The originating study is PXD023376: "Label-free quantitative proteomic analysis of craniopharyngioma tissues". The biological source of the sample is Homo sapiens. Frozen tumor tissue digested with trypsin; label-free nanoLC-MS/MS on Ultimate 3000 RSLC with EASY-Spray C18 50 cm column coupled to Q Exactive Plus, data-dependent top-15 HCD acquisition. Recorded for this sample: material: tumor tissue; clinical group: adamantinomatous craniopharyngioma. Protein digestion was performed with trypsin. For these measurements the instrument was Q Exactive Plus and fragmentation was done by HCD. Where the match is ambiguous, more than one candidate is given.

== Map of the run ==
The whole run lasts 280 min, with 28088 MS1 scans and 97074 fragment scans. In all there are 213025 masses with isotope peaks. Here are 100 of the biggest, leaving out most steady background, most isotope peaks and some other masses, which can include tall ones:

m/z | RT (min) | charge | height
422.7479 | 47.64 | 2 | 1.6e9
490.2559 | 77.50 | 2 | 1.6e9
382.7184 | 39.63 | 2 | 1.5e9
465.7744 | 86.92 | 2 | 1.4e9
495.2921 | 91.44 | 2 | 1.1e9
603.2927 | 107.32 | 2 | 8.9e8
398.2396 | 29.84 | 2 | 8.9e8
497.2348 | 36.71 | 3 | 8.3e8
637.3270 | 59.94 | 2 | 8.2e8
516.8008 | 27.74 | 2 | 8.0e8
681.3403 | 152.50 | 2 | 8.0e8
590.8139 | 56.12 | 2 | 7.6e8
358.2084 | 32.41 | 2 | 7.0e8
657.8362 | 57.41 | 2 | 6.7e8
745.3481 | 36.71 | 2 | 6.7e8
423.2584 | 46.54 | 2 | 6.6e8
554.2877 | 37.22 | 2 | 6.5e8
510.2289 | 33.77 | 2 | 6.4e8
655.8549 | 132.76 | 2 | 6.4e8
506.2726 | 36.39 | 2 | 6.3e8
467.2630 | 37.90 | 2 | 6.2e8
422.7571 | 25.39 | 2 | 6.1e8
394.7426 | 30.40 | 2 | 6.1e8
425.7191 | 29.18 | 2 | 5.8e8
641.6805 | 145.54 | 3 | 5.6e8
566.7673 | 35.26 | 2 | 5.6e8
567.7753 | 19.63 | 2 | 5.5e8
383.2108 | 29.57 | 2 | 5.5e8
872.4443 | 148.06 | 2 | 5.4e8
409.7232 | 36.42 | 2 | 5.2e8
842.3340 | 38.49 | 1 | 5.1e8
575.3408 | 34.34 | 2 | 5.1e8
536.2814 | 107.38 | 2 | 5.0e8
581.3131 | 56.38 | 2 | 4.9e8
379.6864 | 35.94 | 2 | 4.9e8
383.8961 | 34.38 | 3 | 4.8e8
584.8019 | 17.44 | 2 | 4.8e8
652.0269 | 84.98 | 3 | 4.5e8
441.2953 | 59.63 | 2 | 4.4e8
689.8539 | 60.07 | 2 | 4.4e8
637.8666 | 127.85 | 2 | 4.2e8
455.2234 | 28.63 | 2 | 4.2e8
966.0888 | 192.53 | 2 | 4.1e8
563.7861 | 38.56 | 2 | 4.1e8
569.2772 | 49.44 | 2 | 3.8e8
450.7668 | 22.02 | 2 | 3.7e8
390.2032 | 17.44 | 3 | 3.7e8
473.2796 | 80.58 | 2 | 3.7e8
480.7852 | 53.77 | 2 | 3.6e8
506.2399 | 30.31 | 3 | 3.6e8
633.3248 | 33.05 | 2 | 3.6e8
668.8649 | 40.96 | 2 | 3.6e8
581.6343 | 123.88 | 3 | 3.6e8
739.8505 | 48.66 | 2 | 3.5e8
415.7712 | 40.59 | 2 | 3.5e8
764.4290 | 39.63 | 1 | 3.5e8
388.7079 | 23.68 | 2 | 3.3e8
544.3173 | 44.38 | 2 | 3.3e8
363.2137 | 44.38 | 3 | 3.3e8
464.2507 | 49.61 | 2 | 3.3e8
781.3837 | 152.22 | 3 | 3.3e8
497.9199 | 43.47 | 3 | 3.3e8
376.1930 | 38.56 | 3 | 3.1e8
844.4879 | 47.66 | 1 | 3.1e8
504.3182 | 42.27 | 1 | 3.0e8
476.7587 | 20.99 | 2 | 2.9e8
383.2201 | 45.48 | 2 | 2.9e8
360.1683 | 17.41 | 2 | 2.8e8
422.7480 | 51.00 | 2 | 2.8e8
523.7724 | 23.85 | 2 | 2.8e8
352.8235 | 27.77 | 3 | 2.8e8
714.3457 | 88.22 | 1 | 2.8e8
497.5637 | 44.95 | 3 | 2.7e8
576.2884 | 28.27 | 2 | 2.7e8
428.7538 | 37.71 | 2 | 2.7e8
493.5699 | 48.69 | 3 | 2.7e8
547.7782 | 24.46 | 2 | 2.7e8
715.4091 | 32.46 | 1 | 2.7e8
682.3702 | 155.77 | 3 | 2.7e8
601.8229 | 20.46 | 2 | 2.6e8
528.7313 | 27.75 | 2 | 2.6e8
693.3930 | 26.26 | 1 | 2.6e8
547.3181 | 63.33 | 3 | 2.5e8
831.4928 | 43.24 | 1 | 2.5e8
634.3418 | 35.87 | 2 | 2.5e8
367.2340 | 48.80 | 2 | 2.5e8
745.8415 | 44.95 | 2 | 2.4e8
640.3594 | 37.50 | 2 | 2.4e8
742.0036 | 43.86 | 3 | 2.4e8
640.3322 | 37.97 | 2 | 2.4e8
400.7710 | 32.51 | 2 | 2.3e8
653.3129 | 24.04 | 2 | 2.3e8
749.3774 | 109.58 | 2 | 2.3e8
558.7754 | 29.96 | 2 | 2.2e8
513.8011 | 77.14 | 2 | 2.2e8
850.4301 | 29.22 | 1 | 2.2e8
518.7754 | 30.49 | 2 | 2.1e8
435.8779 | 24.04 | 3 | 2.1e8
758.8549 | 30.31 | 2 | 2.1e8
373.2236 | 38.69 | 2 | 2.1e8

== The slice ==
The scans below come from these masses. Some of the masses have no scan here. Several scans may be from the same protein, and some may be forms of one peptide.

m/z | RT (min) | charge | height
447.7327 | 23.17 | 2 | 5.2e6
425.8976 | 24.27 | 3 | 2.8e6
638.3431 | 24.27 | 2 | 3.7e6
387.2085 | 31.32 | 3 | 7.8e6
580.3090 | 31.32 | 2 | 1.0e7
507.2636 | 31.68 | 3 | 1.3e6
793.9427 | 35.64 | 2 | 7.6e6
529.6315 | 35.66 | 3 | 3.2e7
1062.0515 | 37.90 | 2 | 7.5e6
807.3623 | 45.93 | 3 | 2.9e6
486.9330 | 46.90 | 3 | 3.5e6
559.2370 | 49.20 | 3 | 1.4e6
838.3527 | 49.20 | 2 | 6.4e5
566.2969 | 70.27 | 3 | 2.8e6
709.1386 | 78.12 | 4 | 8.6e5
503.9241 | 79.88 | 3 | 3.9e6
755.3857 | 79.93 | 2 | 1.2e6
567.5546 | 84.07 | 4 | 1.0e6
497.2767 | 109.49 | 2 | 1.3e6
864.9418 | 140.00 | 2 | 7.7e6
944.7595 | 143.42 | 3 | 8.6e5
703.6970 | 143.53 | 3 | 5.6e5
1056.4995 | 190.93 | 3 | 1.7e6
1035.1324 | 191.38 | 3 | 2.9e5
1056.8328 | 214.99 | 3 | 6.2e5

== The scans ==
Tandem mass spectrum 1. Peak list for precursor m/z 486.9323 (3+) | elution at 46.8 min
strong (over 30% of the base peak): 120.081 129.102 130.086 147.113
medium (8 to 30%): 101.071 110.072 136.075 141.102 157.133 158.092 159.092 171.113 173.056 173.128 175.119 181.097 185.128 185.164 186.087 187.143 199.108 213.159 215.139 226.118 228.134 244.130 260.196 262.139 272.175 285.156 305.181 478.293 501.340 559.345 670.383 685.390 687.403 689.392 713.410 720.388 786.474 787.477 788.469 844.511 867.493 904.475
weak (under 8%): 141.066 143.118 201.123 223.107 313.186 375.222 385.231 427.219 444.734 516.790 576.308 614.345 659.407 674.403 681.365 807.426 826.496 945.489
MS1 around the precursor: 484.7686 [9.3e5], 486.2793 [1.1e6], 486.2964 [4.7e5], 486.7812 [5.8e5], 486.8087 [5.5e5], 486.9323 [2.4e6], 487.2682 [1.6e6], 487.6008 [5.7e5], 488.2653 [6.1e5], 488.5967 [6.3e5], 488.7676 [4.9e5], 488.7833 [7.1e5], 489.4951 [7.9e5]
Rank 1: PTLDKPSPETFVK
Confidence in the match: 99%
Other possibilities: none
Assignments: {"147.11": "y1", "720.39": "y6", "807.43": "y7", "904.48": "y8", "516.79": "y9^2", "681.37": "y12^2", "199.11": "b2", "427.22": "b4", "129.10": "y1-H2O", "130.09": "y1-NH3", "181.10": "b2-H2O", "171.11": "a2", "313.19": "internal KPS", "120.08": "imm(F)"}

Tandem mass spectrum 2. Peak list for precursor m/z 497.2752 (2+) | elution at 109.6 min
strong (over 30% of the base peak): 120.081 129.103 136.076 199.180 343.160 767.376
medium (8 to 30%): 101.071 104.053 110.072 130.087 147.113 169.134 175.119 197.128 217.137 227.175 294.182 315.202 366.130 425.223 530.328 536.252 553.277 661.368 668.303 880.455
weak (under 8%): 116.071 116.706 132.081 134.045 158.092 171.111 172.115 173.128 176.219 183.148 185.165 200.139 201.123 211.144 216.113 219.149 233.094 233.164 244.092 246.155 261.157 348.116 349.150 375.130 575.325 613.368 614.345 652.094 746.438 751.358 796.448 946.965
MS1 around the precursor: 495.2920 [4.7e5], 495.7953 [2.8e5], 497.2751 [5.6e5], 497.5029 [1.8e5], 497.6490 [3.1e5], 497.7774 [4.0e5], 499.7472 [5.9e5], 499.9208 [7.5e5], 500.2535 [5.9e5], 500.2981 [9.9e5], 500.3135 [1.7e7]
Rank 1: LLVDQMFK
Confidence in the match: 99%
Other possibilities: none
Assignments: {"147.11": "y1", "294.18": "y2", "425.22": "y3", "553.28": "y4", "668.30": "y5", "767.38": "y6", "880.46": "y7", "227.18": "b2", "129.10": "y1-H2O", "130.09": "y1-NH3", "536.25": "y4-NH3", "199.18": "a2", "244.09": "internal DQ", "343.16": "internal VDQ", "375.13": "internal DQM", "101.07": "imm(Q)", "104.05": "imm(M)", "120.08": "imm(F)"}

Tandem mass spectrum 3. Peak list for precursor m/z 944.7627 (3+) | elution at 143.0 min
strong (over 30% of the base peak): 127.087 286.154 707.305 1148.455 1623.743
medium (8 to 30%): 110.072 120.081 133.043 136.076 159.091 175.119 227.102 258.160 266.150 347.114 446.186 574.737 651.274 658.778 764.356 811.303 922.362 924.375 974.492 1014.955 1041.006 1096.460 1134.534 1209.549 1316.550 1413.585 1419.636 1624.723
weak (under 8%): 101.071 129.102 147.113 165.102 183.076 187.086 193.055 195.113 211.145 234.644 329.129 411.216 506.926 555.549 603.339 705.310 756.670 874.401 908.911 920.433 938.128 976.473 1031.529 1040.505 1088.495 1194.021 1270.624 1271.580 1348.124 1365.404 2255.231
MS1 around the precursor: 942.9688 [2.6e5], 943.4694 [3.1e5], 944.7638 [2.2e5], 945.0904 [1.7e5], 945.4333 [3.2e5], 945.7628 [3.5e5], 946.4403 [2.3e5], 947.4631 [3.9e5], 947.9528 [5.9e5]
Rank 1: VWC[+57.0215]PESEAHIPLPPAPEGC[+57.0215]PWSC[+57.0215]R
Confidence in the match: 90%
Other possibilities: none
Assignments: {"175.12": "y1", "705.31": "y5", "922.36": "y7", "1148.46": "y9", "574.74": "y9^2", "1316.55": "y11", "658.78": "y11^2", "1413.59": "y12", "707.31": "y12^2", "1623.74": "y14", "286.15": "b2", "446.19": "b3", "1096.46": "b9", "1209.55": "b10", "258.16": "a2", "195.11": "internal PP", "211.15": "internal IP", "227.10": "internal PE", "266.15": "internal PPA", "651.27": "internal PESEAH", "110.07": "imm(H)", "133.04": "imm(C(cam))", "159.09": "imm(W)"}

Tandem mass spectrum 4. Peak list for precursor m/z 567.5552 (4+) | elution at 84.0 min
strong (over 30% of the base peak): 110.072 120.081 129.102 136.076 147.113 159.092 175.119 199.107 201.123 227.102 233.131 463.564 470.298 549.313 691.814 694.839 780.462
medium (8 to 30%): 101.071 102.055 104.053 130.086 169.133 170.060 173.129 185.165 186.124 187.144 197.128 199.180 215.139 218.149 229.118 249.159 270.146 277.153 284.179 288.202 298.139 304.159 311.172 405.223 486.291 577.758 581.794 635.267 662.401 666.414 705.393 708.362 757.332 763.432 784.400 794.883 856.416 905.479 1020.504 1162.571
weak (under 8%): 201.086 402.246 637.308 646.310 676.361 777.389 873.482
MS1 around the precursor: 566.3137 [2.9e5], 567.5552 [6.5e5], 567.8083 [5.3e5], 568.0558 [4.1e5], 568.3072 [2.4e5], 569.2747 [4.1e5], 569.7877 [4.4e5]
Rank 1: KEVIPVNVPEAQEEMKEVAK
Confidence in the match: 99%
Other possibilities: none
Assignments: {"147.11": "y1", "218.15": "y2", "705.39": "y6", "1162.57": "y10", "581.79": "y10^2", "646.31": "y11^2", "694.84": "y12^2", "463.56": "y12^3", "470.30": "b4", "284.18": "b5^2", "666.41": "b6", "780.46": "b7", "129.10": "y1-H2O", "130.09": "y1-NH3", "201.12": "y2-NH3", "637.31": "y11-H2O^2", "763.43": "b7-NH3", "298.14": "internal PEA", "311.17": "internal PVN", "101.07": "imm(Q)", "102.06": "imm(E)", "104.05": "imm(M)"}

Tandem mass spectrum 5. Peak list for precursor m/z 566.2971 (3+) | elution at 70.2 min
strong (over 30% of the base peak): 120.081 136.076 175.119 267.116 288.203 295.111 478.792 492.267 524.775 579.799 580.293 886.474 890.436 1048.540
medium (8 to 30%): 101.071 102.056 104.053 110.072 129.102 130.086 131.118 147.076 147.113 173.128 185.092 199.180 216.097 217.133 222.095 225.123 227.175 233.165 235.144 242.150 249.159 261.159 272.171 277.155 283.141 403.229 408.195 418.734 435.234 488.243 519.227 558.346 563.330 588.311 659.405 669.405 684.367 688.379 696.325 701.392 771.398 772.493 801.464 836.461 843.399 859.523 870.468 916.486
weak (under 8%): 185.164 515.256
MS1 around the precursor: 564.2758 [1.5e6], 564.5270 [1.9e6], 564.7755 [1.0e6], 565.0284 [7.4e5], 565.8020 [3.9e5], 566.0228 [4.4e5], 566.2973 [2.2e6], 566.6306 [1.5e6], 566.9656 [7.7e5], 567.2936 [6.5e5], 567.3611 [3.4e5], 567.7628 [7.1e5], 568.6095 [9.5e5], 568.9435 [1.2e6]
Rank 1: MYLIQPDSSVKPYR
Confidence in the match: 99%
Other possibilities: none
Assignments: {"175.12": "y1", "435.23": "y3", "563.33": "y4", "836.46": "y7", "418.73": "y7^2", "1048.54": "y9", "524.78": "y9^2", "295.11": "b2", "408.20": "b3", "579.80": "y10-H2O^2", "580.29": "y10-NH3^2", "843.40": "b7-H2O", "267.12": "a2", "101.07": "imm(Q)", "104.05": "imm(M)", "136.08": "imm(Y)"}

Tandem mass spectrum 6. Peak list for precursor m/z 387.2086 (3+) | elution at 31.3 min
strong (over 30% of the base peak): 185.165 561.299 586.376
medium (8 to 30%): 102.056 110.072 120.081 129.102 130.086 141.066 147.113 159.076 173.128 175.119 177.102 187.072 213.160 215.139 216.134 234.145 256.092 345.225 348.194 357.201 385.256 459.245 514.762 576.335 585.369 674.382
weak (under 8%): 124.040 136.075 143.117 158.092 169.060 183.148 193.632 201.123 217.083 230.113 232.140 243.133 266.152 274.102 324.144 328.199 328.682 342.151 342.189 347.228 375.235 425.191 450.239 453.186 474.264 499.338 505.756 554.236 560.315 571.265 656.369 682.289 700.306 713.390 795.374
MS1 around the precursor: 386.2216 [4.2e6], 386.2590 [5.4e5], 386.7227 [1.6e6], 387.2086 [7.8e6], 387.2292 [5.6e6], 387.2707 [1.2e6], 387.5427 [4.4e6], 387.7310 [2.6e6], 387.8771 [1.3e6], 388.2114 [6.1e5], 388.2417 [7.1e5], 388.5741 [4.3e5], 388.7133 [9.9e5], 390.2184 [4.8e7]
Rank 1: LEGFHTQISK
Confidence in the match: 99%
Other possibilities: none
Assignments: {"147.11": "y1", "234.15": "y2", "347.23": "y3", "576.34": "y5", "713.39": "y6", "357.20": "y6^2", "459.25": "y8^2", "243.13": "b2", "129.10": "y1-H2O", "130.09": "y1-NH3", "216.13": "y2-H2O", "348.19": "y6-H2O^2", "450.24": "y8-H2O^2", "514.76": "y9-H2O^2", "795.37": "b7-H2O", "215.14": "a2", "102.06": "imm(E)", "110.07": "imm(H)", "120.08": "imm(F)"}

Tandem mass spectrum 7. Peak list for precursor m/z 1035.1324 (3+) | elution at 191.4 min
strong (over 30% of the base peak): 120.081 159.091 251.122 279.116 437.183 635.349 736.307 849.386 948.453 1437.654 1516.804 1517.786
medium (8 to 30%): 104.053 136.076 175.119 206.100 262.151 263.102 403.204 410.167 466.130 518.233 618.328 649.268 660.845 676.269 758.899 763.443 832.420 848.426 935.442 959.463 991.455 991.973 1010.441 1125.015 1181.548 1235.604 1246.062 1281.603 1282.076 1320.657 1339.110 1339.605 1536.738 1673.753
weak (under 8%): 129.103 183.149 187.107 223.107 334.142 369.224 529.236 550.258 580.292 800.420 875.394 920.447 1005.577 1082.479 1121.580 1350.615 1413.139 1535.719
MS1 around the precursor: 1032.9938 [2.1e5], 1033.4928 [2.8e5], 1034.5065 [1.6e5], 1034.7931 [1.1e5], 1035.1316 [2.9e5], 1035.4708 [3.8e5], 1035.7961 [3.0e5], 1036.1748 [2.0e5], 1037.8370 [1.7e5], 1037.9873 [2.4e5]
Rank 1: MFFDAELSQMQTHVSDTSVVLSMDNNR selected as M+1
Confidence in the match: 80%
Other possibilities: none of these [20%]
Assignments: {"175.12": "y1", "403.20": "y3", "518.23": "y4", "649.27": "y5", "736.31": "y6", "849.39": "y7", "948.45": "y8", "1235.60": "y11", "1350.62": "y12", "1437.65": "y13", "1536.74": "y14", "1125.02": "y20^2", "1181.55": "y21^2", "1246.06": "y22^2", "1281.60": "y23^2", "1339.11": "y24^2", "279.12": "b2", "251.12": "a2", "187.11": "internal VS", "263.10": "internal FD", "334.14": "internal FDA", "410.17": "internal FFD", "104.05": "imm(M)", "120.08": "imm(F)", "1339.61": "y24^2+i"}

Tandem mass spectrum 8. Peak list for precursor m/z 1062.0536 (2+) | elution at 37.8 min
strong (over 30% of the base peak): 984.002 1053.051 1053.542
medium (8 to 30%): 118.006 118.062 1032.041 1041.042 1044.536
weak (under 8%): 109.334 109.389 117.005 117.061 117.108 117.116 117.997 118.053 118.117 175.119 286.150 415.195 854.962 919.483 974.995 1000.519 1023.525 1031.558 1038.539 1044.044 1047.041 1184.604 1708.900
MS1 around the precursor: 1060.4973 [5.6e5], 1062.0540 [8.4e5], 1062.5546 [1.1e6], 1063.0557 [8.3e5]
Rank 1: REEAPSLRP[+15.9949]APPPISGGGYR
Confidence in the match: 35%
Other possibilities: none of these [65%]
Assignments: {"175.12": "y1", "1000.52": "y10", "1184.60": "y12", "1708.90": "y17", "854.96": "y17^2", "919.48": "y18^2", "984.00": "y19^2", "286.15": "b2", "415.20": "b3", "975.00": "b19^2", "1053.05": "precursor-H2O^2", "1053.54": "precursor-NH3^2"}

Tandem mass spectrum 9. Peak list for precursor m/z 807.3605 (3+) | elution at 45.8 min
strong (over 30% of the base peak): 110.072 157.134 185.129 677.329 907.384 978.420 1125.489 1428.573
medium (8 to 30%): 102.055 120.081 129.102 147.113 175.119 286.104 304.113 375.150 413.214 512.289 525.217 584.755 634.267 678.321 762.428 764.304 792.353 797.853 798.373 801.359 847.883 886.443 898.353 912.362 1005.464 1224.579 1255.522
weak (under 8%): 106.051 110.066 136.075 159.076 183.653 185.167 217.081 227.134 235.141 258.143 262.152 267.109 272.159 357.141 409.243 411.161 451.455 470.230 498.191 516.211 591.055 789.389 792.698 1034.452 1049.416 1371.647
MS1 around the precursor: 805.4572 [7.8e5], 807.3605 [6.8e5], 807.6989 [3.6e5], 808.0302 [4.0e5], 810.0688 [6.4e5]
Rank 1: GSEHSLDGEHFAMEMHIVHEK
Confidence in the match: 99%
Other possibilities: none
Assignments: {"147.11": "y1", "413.21": "y3", "512.29": "y4", "762.43": "y6", "1224.58": "y10", "1371.65": "y11", "847.88": "y14^2", "1005.46": "y17^2", "411.16": "b4", "498.19": "b5", "912.36": "b9", "1049.42": "b10", "525.22": "b10^2", "634.27": "b12^2", "764.30": "b14^2", "898.35": "b16^2", "129.10": "y1-H2O", "258.14": "y2-H2O", "677.33": "y11-H2O^2", "516.21": "b10-H2O^2", "801.36": "precursor-H2O^3", "217.08": "internal SE", "267.11": "internal EH", "102.06": "imm(E)", "110.07": "imm(H)", "120.08": "imm(F)"}
Another precursor seems to contribute: IASSEFADDPC[+57.0215]SSVK, charge 2, m/z 806.86; its peaks: b2 185.13, b3 272.16, y7 792.35, y9 978.42, y10 1125.49

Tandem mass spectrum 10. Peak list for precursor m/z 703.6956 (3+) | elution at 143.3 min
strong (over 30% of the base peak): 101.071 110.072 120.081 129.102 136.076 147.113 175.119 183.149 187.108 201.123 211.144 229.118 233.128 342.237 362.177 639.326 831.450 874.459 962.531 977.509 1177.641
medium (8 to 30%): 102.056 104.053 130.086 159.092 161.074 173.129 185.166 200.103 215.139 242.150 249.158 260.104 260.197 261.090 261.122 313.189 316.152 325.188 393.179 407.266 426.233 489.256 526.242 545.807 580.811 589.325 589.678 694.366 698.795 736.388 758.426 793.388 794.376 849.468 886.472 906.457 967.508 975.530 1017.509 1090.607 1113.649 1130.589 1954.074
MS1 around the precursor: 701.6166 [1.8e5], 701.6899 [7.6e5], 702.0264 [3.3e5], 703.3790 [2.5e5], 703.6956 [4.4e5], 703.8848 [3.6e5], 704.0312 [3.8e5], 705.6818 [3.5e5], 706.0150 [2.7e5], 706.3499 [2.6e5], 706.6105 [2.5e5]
Rank 1: RMSVGDRAGSLPNYATINGK selected as M+2
Confidence in the match: 25%
Other possibilities: none of these [75%]
Assignments: {"147.11": "y1", "977.51": "y9", "489.26": "y9^2", "1090.61": "y10", "545.81": "y10^2", "1177.64": "y11", "589.33": "y11^2", "1017.51": "b10", "1130.59": "b11", "130.09": "y1-NH3", "187.11": "y2-NH3", "580.81": "y11-NH3^2", "967.51": "y19-NH3^2", "229.12": "b4-NH3^2", "886.47": "b17-H2O^2", "104.05": "imm(M)", "136.08": "imm(Y)"}

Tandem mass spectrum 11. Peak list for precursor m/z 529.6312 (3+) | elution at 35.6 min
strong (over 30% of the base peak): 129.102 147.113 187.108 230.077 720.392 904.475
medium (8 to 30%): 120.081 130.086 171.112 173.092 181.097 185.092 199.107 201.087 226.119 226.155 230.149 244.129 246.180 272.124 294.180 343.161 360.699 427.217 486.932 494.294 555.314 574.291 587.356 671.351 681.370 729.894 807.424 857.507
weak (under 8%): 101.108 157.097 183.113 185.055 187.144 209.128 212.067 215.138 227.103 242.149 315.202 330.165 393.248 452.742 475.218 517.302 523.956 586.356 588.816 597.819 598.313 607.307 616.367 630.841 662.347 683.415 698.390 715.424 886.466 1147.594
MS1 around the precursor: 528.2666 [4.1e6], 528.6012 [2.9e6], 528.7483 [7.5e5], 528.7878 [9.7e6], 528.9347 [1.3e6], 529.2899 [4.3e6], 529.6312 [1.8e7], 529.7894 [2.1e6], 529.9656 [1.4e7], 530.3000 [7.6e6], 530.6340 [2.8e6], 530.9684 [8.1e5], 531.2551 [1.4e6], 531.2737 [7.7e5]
Compared with scan 1, the neutral mass is about 128.10 Da heavier. Recurring here: scan 1's y1, y6, y7, y8 and y12^2. Moved by the same mass: scan 1's b4 to 555.31 (b5 here).
Rank 1: KPTLDKPSPETFVK
Confidence in the match: 99%
Other possibilities: none
Assignments: {"147.11": "y1", "246.18": "y2", "393.25": "y3", "494.29": "y4", "720.39": "y6", "360.70": "y6^2", "807.42": "y7", "904.48": "y8", "452.74": "y8^2", "1147.59": "y10", "630.84": "y11^2", "681.37": "y12^2", "729.89": "y13^2", "486.93": "y13^3", "226.16": "b2", "555.31": "b5", "597.82": "b11^2", "671.35": "b12^2", "129.10": "y1-H2O", "130.09": "y1-NH3", "886.47": "y8-H2O", "209.13": "b2-NH3", "588.82": "b11-H2O^2", "662.35": "b12-H2O^2", "101.11": "a1", "523.96": "precursor-NH3^3", "157.10": "internal PS-CO", "171.11": "internal PT-CO", "181.10": "internal PT-H2O", "185.09": "internal PS", "187.14": "internal TL-CO", "199.11": "internal PT", "215.14": "internal TL", "227.10": "internal PE", "244.13": "internal DK", "330.17": "internal TLD", "427.22": "internal PTLD", "475.22": "internal PETF", "120.08": "imm(F)"}

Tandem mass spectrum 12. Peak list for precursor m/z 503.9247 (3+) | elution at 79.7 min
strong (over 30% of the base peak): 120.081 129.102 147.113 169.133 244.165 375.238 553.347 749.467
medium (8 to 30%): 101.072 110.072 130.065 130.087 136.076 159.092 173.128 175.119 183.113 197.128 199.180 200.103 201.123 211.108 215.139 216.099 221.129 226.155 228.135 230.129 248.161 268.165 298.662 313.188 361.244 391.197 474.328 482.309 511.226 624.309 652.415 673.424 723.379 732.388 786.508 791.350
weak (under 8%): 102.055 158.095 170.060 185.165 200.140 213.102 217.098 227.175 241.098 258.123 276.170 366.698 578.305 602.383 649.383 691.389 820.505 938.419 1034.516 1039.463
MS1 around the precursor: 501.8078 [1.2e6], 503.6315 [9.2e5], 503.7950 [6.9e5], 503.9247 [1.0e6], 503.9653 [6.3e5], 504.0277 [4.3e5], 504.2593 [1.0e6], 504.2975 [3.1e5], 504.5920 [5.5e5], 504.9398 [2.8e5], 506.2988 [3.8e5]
Rank 1: LNTFGDDIFKDPK
Confidence in the match: 90%
Other possibilities: none
Assignments: {"147.11": "y1", "244.17": "y2", "1034.52": "y9", "228.14": "b2", "129.10": "y1-H2O", "130.09": "y1-NH3", "226.16": "y2-H2O", "211.11": "b2-NH3", "200.14": "a2", "391.20": "internal FKD", "120.08": "imm(F)"}

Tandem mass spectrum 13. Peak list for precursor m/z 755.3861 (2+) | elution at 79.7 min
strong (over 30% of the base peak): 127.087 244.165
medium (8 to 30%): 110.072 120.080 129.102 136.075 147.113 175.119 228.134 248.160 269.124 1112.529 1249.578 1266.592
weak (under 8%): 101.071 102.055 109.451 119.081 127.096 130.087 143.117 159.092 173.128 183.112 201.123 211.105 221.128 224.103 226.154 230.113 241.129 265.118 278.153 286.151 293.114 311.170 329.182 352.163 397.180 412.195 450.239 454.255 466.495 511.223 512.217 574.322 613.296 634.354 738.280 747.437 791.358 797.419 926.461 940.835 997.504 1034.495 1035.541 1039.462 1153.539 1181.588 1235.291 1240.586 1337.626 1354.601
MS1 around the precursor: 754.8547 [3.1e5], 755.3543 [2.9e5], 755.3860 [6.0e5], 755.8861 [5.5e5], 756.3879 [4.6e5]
The same neutral mass as scan 12, in a different charge state and at about the same time. The peaks in common include scan 12's b2, y1 and y2.
Rank 1: LNTFGDDIFKDPK
Confidence in the match: 99%
Other possibilities: none
Assignments: {"147.11": "y1", "244.17": "y2", "634.35": "y5", "747.44": "y6", "1181.59": "y10", "228.13": "b2", "329.18": "b3", "1266.59": "b11", "129.10": "y1-H2O", "130.09": "y1-NH3", "226.15": "y2-H2O", "211.11": "b2-NH3", "311.17": "b3-H2O", "1249.58": "b11-NH3", "120.08": "imm(F)"}

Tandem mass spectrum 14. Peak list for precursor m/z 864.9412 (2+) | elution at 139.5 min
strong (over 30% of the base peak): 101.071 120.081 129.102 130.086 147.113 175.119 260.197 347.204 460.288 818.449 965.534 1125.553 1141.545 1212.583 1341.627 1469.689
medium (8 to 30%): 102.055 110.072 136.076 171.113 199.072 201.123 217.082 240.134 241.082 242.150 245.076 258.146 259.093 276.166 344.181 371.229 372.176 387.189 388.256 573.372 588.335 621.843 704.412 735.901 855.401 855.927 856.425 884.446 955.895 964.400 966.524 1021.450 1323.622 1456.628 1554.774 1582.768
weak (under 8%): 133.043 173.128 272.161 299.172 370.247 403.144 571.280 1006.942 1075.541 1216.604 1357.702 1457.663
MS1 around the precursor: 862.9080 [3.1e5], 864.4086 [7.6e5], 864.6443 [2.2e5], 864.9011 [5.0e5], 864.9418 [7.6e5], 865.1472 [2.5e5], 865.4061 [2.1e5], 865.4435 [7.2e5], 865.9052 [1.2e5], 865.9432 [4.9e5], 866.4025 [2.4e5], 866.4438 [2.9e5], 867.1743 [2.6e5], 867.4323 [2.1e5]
Rank 1: [+42.0106]-SELDQLRQEAEQLK
Confidence in the match: 99%
Other possibilities: none
Assignments: {"147.11": "y1", "260.20": "y2", "388.26": "y3", "588.34": "y5", "621.84": "y10^2", "1357.70": "y11", "735.90": "y12^2", "259.09": "b2", "372.18": "b3", "884.45": "b7", "1141.55": "b9", "571.28": "b9^2", "1212.58": "b10", "1341.63": "b11", "1469.69": "b12", "1582.77": "b13", "129.10": "y1-H2O", "130.09": "y1-NH3", "370.25": "y3-H2O", "371.23": "y3-NH3", "241.08": "b2-H2O", "1323.62": "b11-H2O", "102.06": "a1", "344.18": "a3", "1554.77": "a13", "855.93": "precursor-H2O^2", "856.43": "precursor-NH3^2", "242.15": "internal QL", "101.07": "imm(Q)"}

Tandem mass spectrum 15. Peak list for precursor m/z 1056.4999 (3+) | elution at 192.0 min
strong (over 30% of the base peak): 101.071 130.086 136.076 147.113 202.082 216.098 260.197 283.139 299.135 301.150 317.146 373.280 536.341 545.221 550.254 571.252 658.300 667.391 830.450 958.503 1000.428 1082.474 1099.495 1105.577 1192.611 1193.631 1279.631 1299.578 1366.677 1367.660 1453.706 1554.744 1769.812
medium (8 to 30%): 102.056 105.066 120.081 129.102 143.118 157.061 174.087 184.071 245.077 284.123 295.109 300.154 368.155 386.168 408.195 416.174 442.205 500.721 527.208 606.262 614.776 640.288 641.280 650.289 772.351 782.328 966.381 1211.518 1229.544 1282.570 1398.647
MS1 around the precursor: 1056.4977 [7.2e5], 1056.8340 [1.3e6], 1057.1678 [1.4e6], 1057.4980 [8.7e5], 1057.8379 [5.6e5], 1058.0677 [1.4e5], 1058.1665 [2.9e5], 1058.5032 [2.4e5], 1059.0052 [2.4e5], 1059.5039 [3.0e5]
Rank 1: NSVDELNNNVEAVSQTSSSSFQYMYLLK
Confidence in the match: 99%
Other possibilities: none
Assignments: {"147.11": "y1", "260.20": "y2", "373.28": "y3", "536.34": "y4", "667.39": "y5", "830.45": "y6", "958.50": "y7", "1105.58": "y8", "1192.61": "y9", "1279.63": "y10", "1366.68": "y11", "1453.71": "y12", "1554.74": "y13", "1769.81": "y15", "202.08": "b2", "301.15": "b3", "416.17": "b4", "545.22": "b5", "658.30": "b6", "772.35": "b7", "1000.43": "b9", "1099.50": "b10", "1299.58": "b12", "1398.65": "b13", "129.10": "y1-H2O", "130.09": "y1-NH3", "1367.66": "y24-H2O^2", "184.07": "b2-H2O", "283.14": "b3-H2O", "284.12": "b3-NH3", "527.21": "b5-H2O", "640.29": "b6-H2O", "641.28": "b6-NH3", "1082.47": "b10-NH3", "1211.52": "b11-NH3", "1282.57": "b12-NH3", "174.09": "a2", "216.10": "internal SQ", "245.08": "internal DE", "295.11": "internal YM", "299.14": "internal SQT-H2O", "300.15": "internal VEA", "317.15": "internal SQT", "408.20": "internal MYL", "442.21": "internal NNNV", "101.07": "imm(Q)", "102.06": "imm(E)", "120.08": "imm(F)", "136.08": "imm(Y)"}

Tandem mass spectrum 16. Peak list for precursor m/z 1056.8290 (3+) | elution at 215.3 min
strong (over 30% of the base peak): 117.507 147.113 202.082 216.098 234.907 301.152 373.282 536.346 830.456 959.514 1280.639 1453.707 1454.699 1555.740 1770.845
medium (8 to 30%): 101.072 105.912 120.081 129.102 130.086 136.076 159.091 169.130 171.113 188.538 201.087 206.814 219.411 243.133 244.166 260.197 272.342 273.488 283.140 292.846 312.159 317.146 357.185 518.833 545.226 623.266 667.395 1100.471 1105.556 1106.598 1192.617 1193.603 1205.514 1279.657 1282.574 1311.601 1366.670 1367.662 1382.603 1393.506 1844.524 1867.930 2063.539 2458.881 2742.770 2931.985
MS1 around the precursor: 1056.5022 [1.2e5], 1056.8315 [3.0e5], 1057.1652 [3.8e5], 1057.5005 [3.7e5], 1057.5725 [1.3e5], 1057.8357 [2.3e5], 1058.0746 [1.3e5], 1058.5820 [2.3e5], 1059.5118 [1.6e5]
Relative to scan 15, this peptide measures about 0.99 Da heavier. Shared peaks include that scan's b3, b5, y1, y2, y3, y4, y5 and y6. Moved by the same mass: scan 15's y9 to 1193.60, y10 to 1280.64, y11 to 1367.66, y12 to 1454.70, y13 to 1555.74.
Rank 1: NSVDELNNNVEAVSQTSSSSFQ[+0.9840]YMYLLK
Confidence in the match: 85%
Other possibilities: none of these [15%]
Assignments: {"147.11": "y1", "260.20": "y2", "373.28": "y3", "536.35": "y4", "667.40": "y5", "830.46": "y6", "1193.60": "y9", "1280.64": "y10", "1367.66": "y11", "1454.70": "y12", "1555.74": "y13", "1770.85": "y15", "202.08": "b2", "301.15": "b3", "545.23": "b5", "129.10": "y1-H2O", "130.09": "y1-NH3", "283.14": "b3-H2O", "1282.57": "b12-NH3", "171.11": "internal AV", "201.09": "internal EA", "216.10": "internal SQ", "243.13": "internal EL", "317.15": "internal SQT", "101.07": "imm(Q)", "120.08": "imm(F)", "136.08": "imm(Y)"}

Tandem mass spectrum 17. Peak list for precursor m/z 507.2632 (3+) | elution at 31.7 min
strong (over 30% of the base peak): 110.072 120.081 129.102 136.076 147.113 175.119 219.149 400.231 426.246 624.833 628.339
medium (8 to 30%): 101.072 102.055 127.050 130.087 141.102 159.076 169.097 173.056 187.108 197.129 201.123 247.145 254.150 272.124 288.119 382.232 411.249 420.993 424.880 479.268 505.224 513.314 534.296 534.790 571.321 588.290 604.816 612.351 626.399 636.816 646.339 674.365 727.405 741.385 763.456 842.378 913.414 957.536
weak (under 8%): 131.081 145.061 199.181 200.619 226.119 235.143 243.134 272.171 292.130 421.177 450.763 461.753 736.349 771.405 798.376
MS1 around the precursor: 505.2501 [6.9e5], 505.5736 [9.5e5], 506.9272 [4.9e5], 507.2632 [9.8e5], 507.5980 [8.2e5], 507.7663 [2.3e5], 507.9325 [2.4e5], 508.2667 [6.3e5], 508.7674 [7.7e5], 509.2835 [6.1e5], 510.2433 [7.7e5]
Rank 1: GDVYQGHHLLPGAR
Confidence in the match: 99%
Other possibilities: none
Assignments: {"175.12": "y1", "400.23": "y4", "200.62": "y4^2", "513.31": "y5", "626.40": "y6", "763.46": "y7", "382.23": "y7^2", "450.76": "y8^2", "957.54": "y9", "479.27": "y9^2", "624.83": "y11^2", "674.37": "y12^2", "173.06": "b2", "272.12": "b3", "534.79": "y10-NH3^2", "145.06": "a2", "226.12": "internal PGA", "101.07": "imm(Q)", "110.07": "imm(H)", "136.08": "imm(Y)"}
Another precursor seems to contribute: TGEVGPLGER, charge 2, m/z 507.76; its peaks: b2 159.08, b3 288.12, y5 571.32, y6 628.34, y7 727.41

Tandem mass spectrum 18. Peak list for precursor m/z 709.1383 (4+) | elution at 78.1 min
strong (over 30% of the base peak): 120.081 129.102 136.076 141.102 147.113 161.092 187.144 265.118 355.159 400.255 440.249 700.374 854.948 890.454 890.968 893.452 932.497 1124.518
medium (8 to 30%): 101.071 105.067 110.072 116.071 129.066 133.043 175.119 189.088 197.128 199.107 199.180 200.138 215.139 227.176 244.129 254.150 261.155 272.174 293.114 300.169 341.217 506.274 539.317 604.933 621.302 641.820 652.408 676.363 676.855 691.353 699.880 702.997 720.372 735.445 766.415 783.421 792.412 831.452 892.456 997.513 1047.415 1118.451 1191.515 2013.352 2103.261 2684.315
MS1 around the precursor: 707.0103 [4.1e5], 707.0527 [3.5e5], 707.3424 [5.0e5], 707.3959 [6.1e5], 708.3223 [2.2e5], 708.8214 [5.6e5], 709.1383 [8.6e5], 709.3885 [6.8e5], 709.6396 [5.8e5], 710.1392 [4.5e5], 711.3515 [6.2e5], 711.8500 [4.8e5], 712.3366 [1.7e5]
Rank 1: TSPTLQVITLASGNVPHHTIHTQPVGK
Confidence in the match: 90%
Other possibilities: none
Assignments: {"147.11": "y1", "400.26": "y4", "766.42": "y7", "440.25": "y8^2", "676.36": "y12^2", "854.95": "y16^2", "890.45": "y17^2", "997.51": "y19^2", "189.09": "b2", "129.10": "y1-H2O", "161.09": "a2", "254.15": "internal PVG", "341.22": "internal LQV", "539.32": "internal PTLQV", "101.07": "imm(Q)", "110.07": "imm(H)"}

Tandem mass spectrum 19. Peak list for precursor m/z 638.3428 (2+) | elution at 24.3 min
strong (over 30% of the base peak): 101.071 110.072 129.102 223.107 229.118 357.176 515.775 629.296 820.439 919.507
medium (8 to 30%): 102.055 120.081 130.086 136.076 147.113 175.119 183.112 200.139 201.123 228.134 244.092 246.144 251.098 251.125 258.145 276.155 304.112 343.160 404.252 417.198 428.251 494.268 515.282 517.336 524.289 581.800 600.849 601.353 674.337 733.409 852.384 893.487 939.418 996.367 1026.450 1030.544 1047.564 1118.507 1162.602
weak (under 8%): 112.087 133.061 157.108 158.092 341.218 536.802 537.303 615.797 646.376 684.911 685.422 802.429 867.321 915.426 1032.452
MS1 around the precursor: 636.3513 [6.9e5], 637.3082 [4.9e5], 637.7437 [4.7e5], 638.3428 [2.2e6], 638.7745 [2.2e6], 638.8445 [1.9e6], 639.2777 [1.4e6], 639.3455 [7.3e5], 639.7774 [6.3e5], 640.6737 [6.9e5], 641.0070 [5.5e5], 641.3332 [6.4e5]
Rank 1: LDQVSSEIKEK
Confidence in the match: 99%
Other possibilities: none
Assignments: {"147.11": "y1", "276.16": "y2", "404.25": "y3", "517.34": "y4", "646.38": "y5", "733.41": "y6", "820.44": "y7", "919.51": "y8", "1047.56": "y9", "524.29": "y9^2", "1162.60": "y10", "581.80": "y10^2", "229.12": "b2", "357.18": "b3", "129.10": "y1-H2O", "130.09": "y1-NH3", "258.15": "y2-H2O", "802.43": "y7-H2O", "1030.54": "y9-NH3", "515.28": "y9-H2O^2", "515.78": "y9-NH3^2", "201.12": "a2", "200.14": "internal QV-CO", "228.13": "internal QV", "244.09": "internal DQ", "304.11": "internal SSE", "343.16": "internal DQV", "417.20": "internal SSEI", "101.07": "imm(Q)", "102.06": "imm(E)"}
Another precursor seems to contribute: SYSSGGEDGYVR, charge 2, m/z 638.78; its peaks: y1 175.12, y4 494.27, y8 852.38, y9 939.42, y10 1026.45

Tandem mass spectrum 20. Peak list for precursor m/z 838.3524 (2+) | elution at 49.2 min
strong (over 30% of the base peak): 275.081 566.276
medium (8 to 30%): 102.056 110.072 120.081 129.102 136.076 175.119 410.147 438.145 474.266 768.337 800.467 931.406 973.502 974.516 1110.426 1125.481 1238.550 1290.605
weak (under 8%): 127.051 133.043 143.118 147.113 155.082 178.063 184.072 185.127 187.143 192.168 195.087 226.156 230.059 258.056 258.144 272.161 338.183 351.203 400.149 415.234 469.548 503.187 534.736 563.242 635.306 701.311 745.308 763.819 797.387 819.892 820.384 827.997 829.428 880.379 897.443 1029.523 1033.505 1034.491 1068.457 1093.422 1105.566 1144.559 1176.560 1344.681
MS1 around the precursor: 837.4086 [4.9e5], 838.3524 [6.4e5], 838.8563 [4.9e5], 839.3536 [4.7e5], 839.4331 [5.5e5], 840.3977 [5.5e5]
Rank 1: C[+57.0215]NYLGHYSDPMYR
Confidence in the match: 99%
Other possibilities: none
Assignments: {"175.12": "y1", "338.18": "y2", "566.28": "y4", "768.34": "y6", "931.41": "y7", "1068.46": "y8", "534.74": "y8^2", "1125.48": "y9", "563.24": "y9^2", "701.31": "y11^2", "275.08": "b2", "438.15": "b3", "745.31": "b6", "1110.43": "b9", "258.06": "b2-NH3", "133.04": "a1", "410.15": "a3", "195.09": "internal GH", "503.19": "internal HYSD", "110.07": "imm(H)", "136.08": "imm(Y)"}

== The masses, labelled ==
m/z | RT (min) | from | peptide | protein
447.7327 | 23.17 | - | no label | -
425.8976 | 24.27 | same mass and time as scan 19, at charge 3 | LDQVSSEIKEK | HSD17B12
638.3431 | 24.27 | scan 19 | LDQVSSEIKEK | HSD17B12
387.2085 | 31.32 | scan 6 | LEGFHTQISK | PSME1
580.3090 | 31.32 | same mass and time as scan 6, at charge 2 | LEGFHTQISK | PSME1
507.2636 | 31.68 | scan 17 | GDVYQGHHLLPGAR | LAMC3
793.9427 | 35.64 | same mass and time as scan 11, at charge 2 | KPTLDKPSPETFVK | HSD17B12
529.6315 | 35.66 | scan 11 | KPTLDKPSPETFVK | HSD17B12
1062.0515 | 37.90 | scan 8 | REEAPSLRP[+15.9949]APPPISGGGYR (only a guess) | FGB, if the peptide is right
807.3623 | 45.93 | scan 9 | GSEHSLDGEHFAMEMHIVHEK | CA4
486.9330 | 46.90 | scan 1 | PTLDKPSPETFVK | HSD17B12
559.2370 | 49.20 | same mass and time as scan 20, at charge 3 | C[+57.0215]NYLGHYSDPMYR | THBS1
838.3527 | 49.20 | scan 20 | C[+57.0215]NYLGHYSDPMYR | THBS1
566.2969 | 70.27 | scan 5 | MYLIQPDSSVKPYR | FGB
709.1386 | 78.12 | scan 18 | TSPTLQVITLASGNVPHHTIHTQPVGK | FSTL5
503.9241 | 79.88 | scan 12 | LNTFGDDIFKDPK | LAMC3
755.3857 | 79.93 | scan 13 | LNTFGDDIFKDPK | LAMC3
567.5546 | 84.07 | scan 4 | KEVIPVNVPEAQEEMKEVAK | EPRS1
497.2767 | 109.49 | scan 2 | LLVDQMFK | FSTL5
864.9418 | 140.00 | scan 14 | [+42.0106]-SELDQLRQEAEQLK | GNB1
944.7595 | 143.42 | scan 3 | VWC[+57.0215]PESEAHIPLPPAPEGC[+57.0215]PWSC[+57.0215]R | CELSR2
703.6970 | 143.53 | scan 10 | RMSVGDRAGSLPNYATINGK selected as M+2 (only a guess) | TNS1, if the peptide is right
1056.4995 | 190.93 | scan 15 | NSVDELNNNVEAVSQTSSSSFQYMYLLK | FGB
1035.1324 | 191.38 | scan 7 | MFFDAELSQMQTHVSDTSVVLSMDNNR selected as M+1 (uncertain) | KRT5 (or a close relative), if the peptide is right
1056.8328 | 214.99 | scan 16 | NSVDELNNNVEAVSQTSSSSFQ[+0.9840]YMYLLK | FGB

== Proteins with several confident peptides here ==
- Scans 1, 11 and 19: 3 peptides of Very-long-chain 3-oxoacyl-CoA reductase (HSD17B12, Q53GQ0). These scans cover residues 87-97 and 244-257 of its 312 residues.
- Scans 2 and 18: 2 peptides of Follistatin-related protein 5 (FSTL5, Q8N475). These scans cover residues 178-185 and 567-593 of its 847 residues.
- Scans 5, 15 and 16: 2 peptides of Fibrinogen beta chain (FGB, P02675). These scans cover residues 125-152 and 254-267 of its 491 residues. Scan 8 may belong here too.
- Scans 12, 13 and 17: 2 peptides of Laminin subunit gamma-3 (LAMC3, Q9Y6N6). These scans cover residues 241-253 and 1060-1073 of its 1575 residues.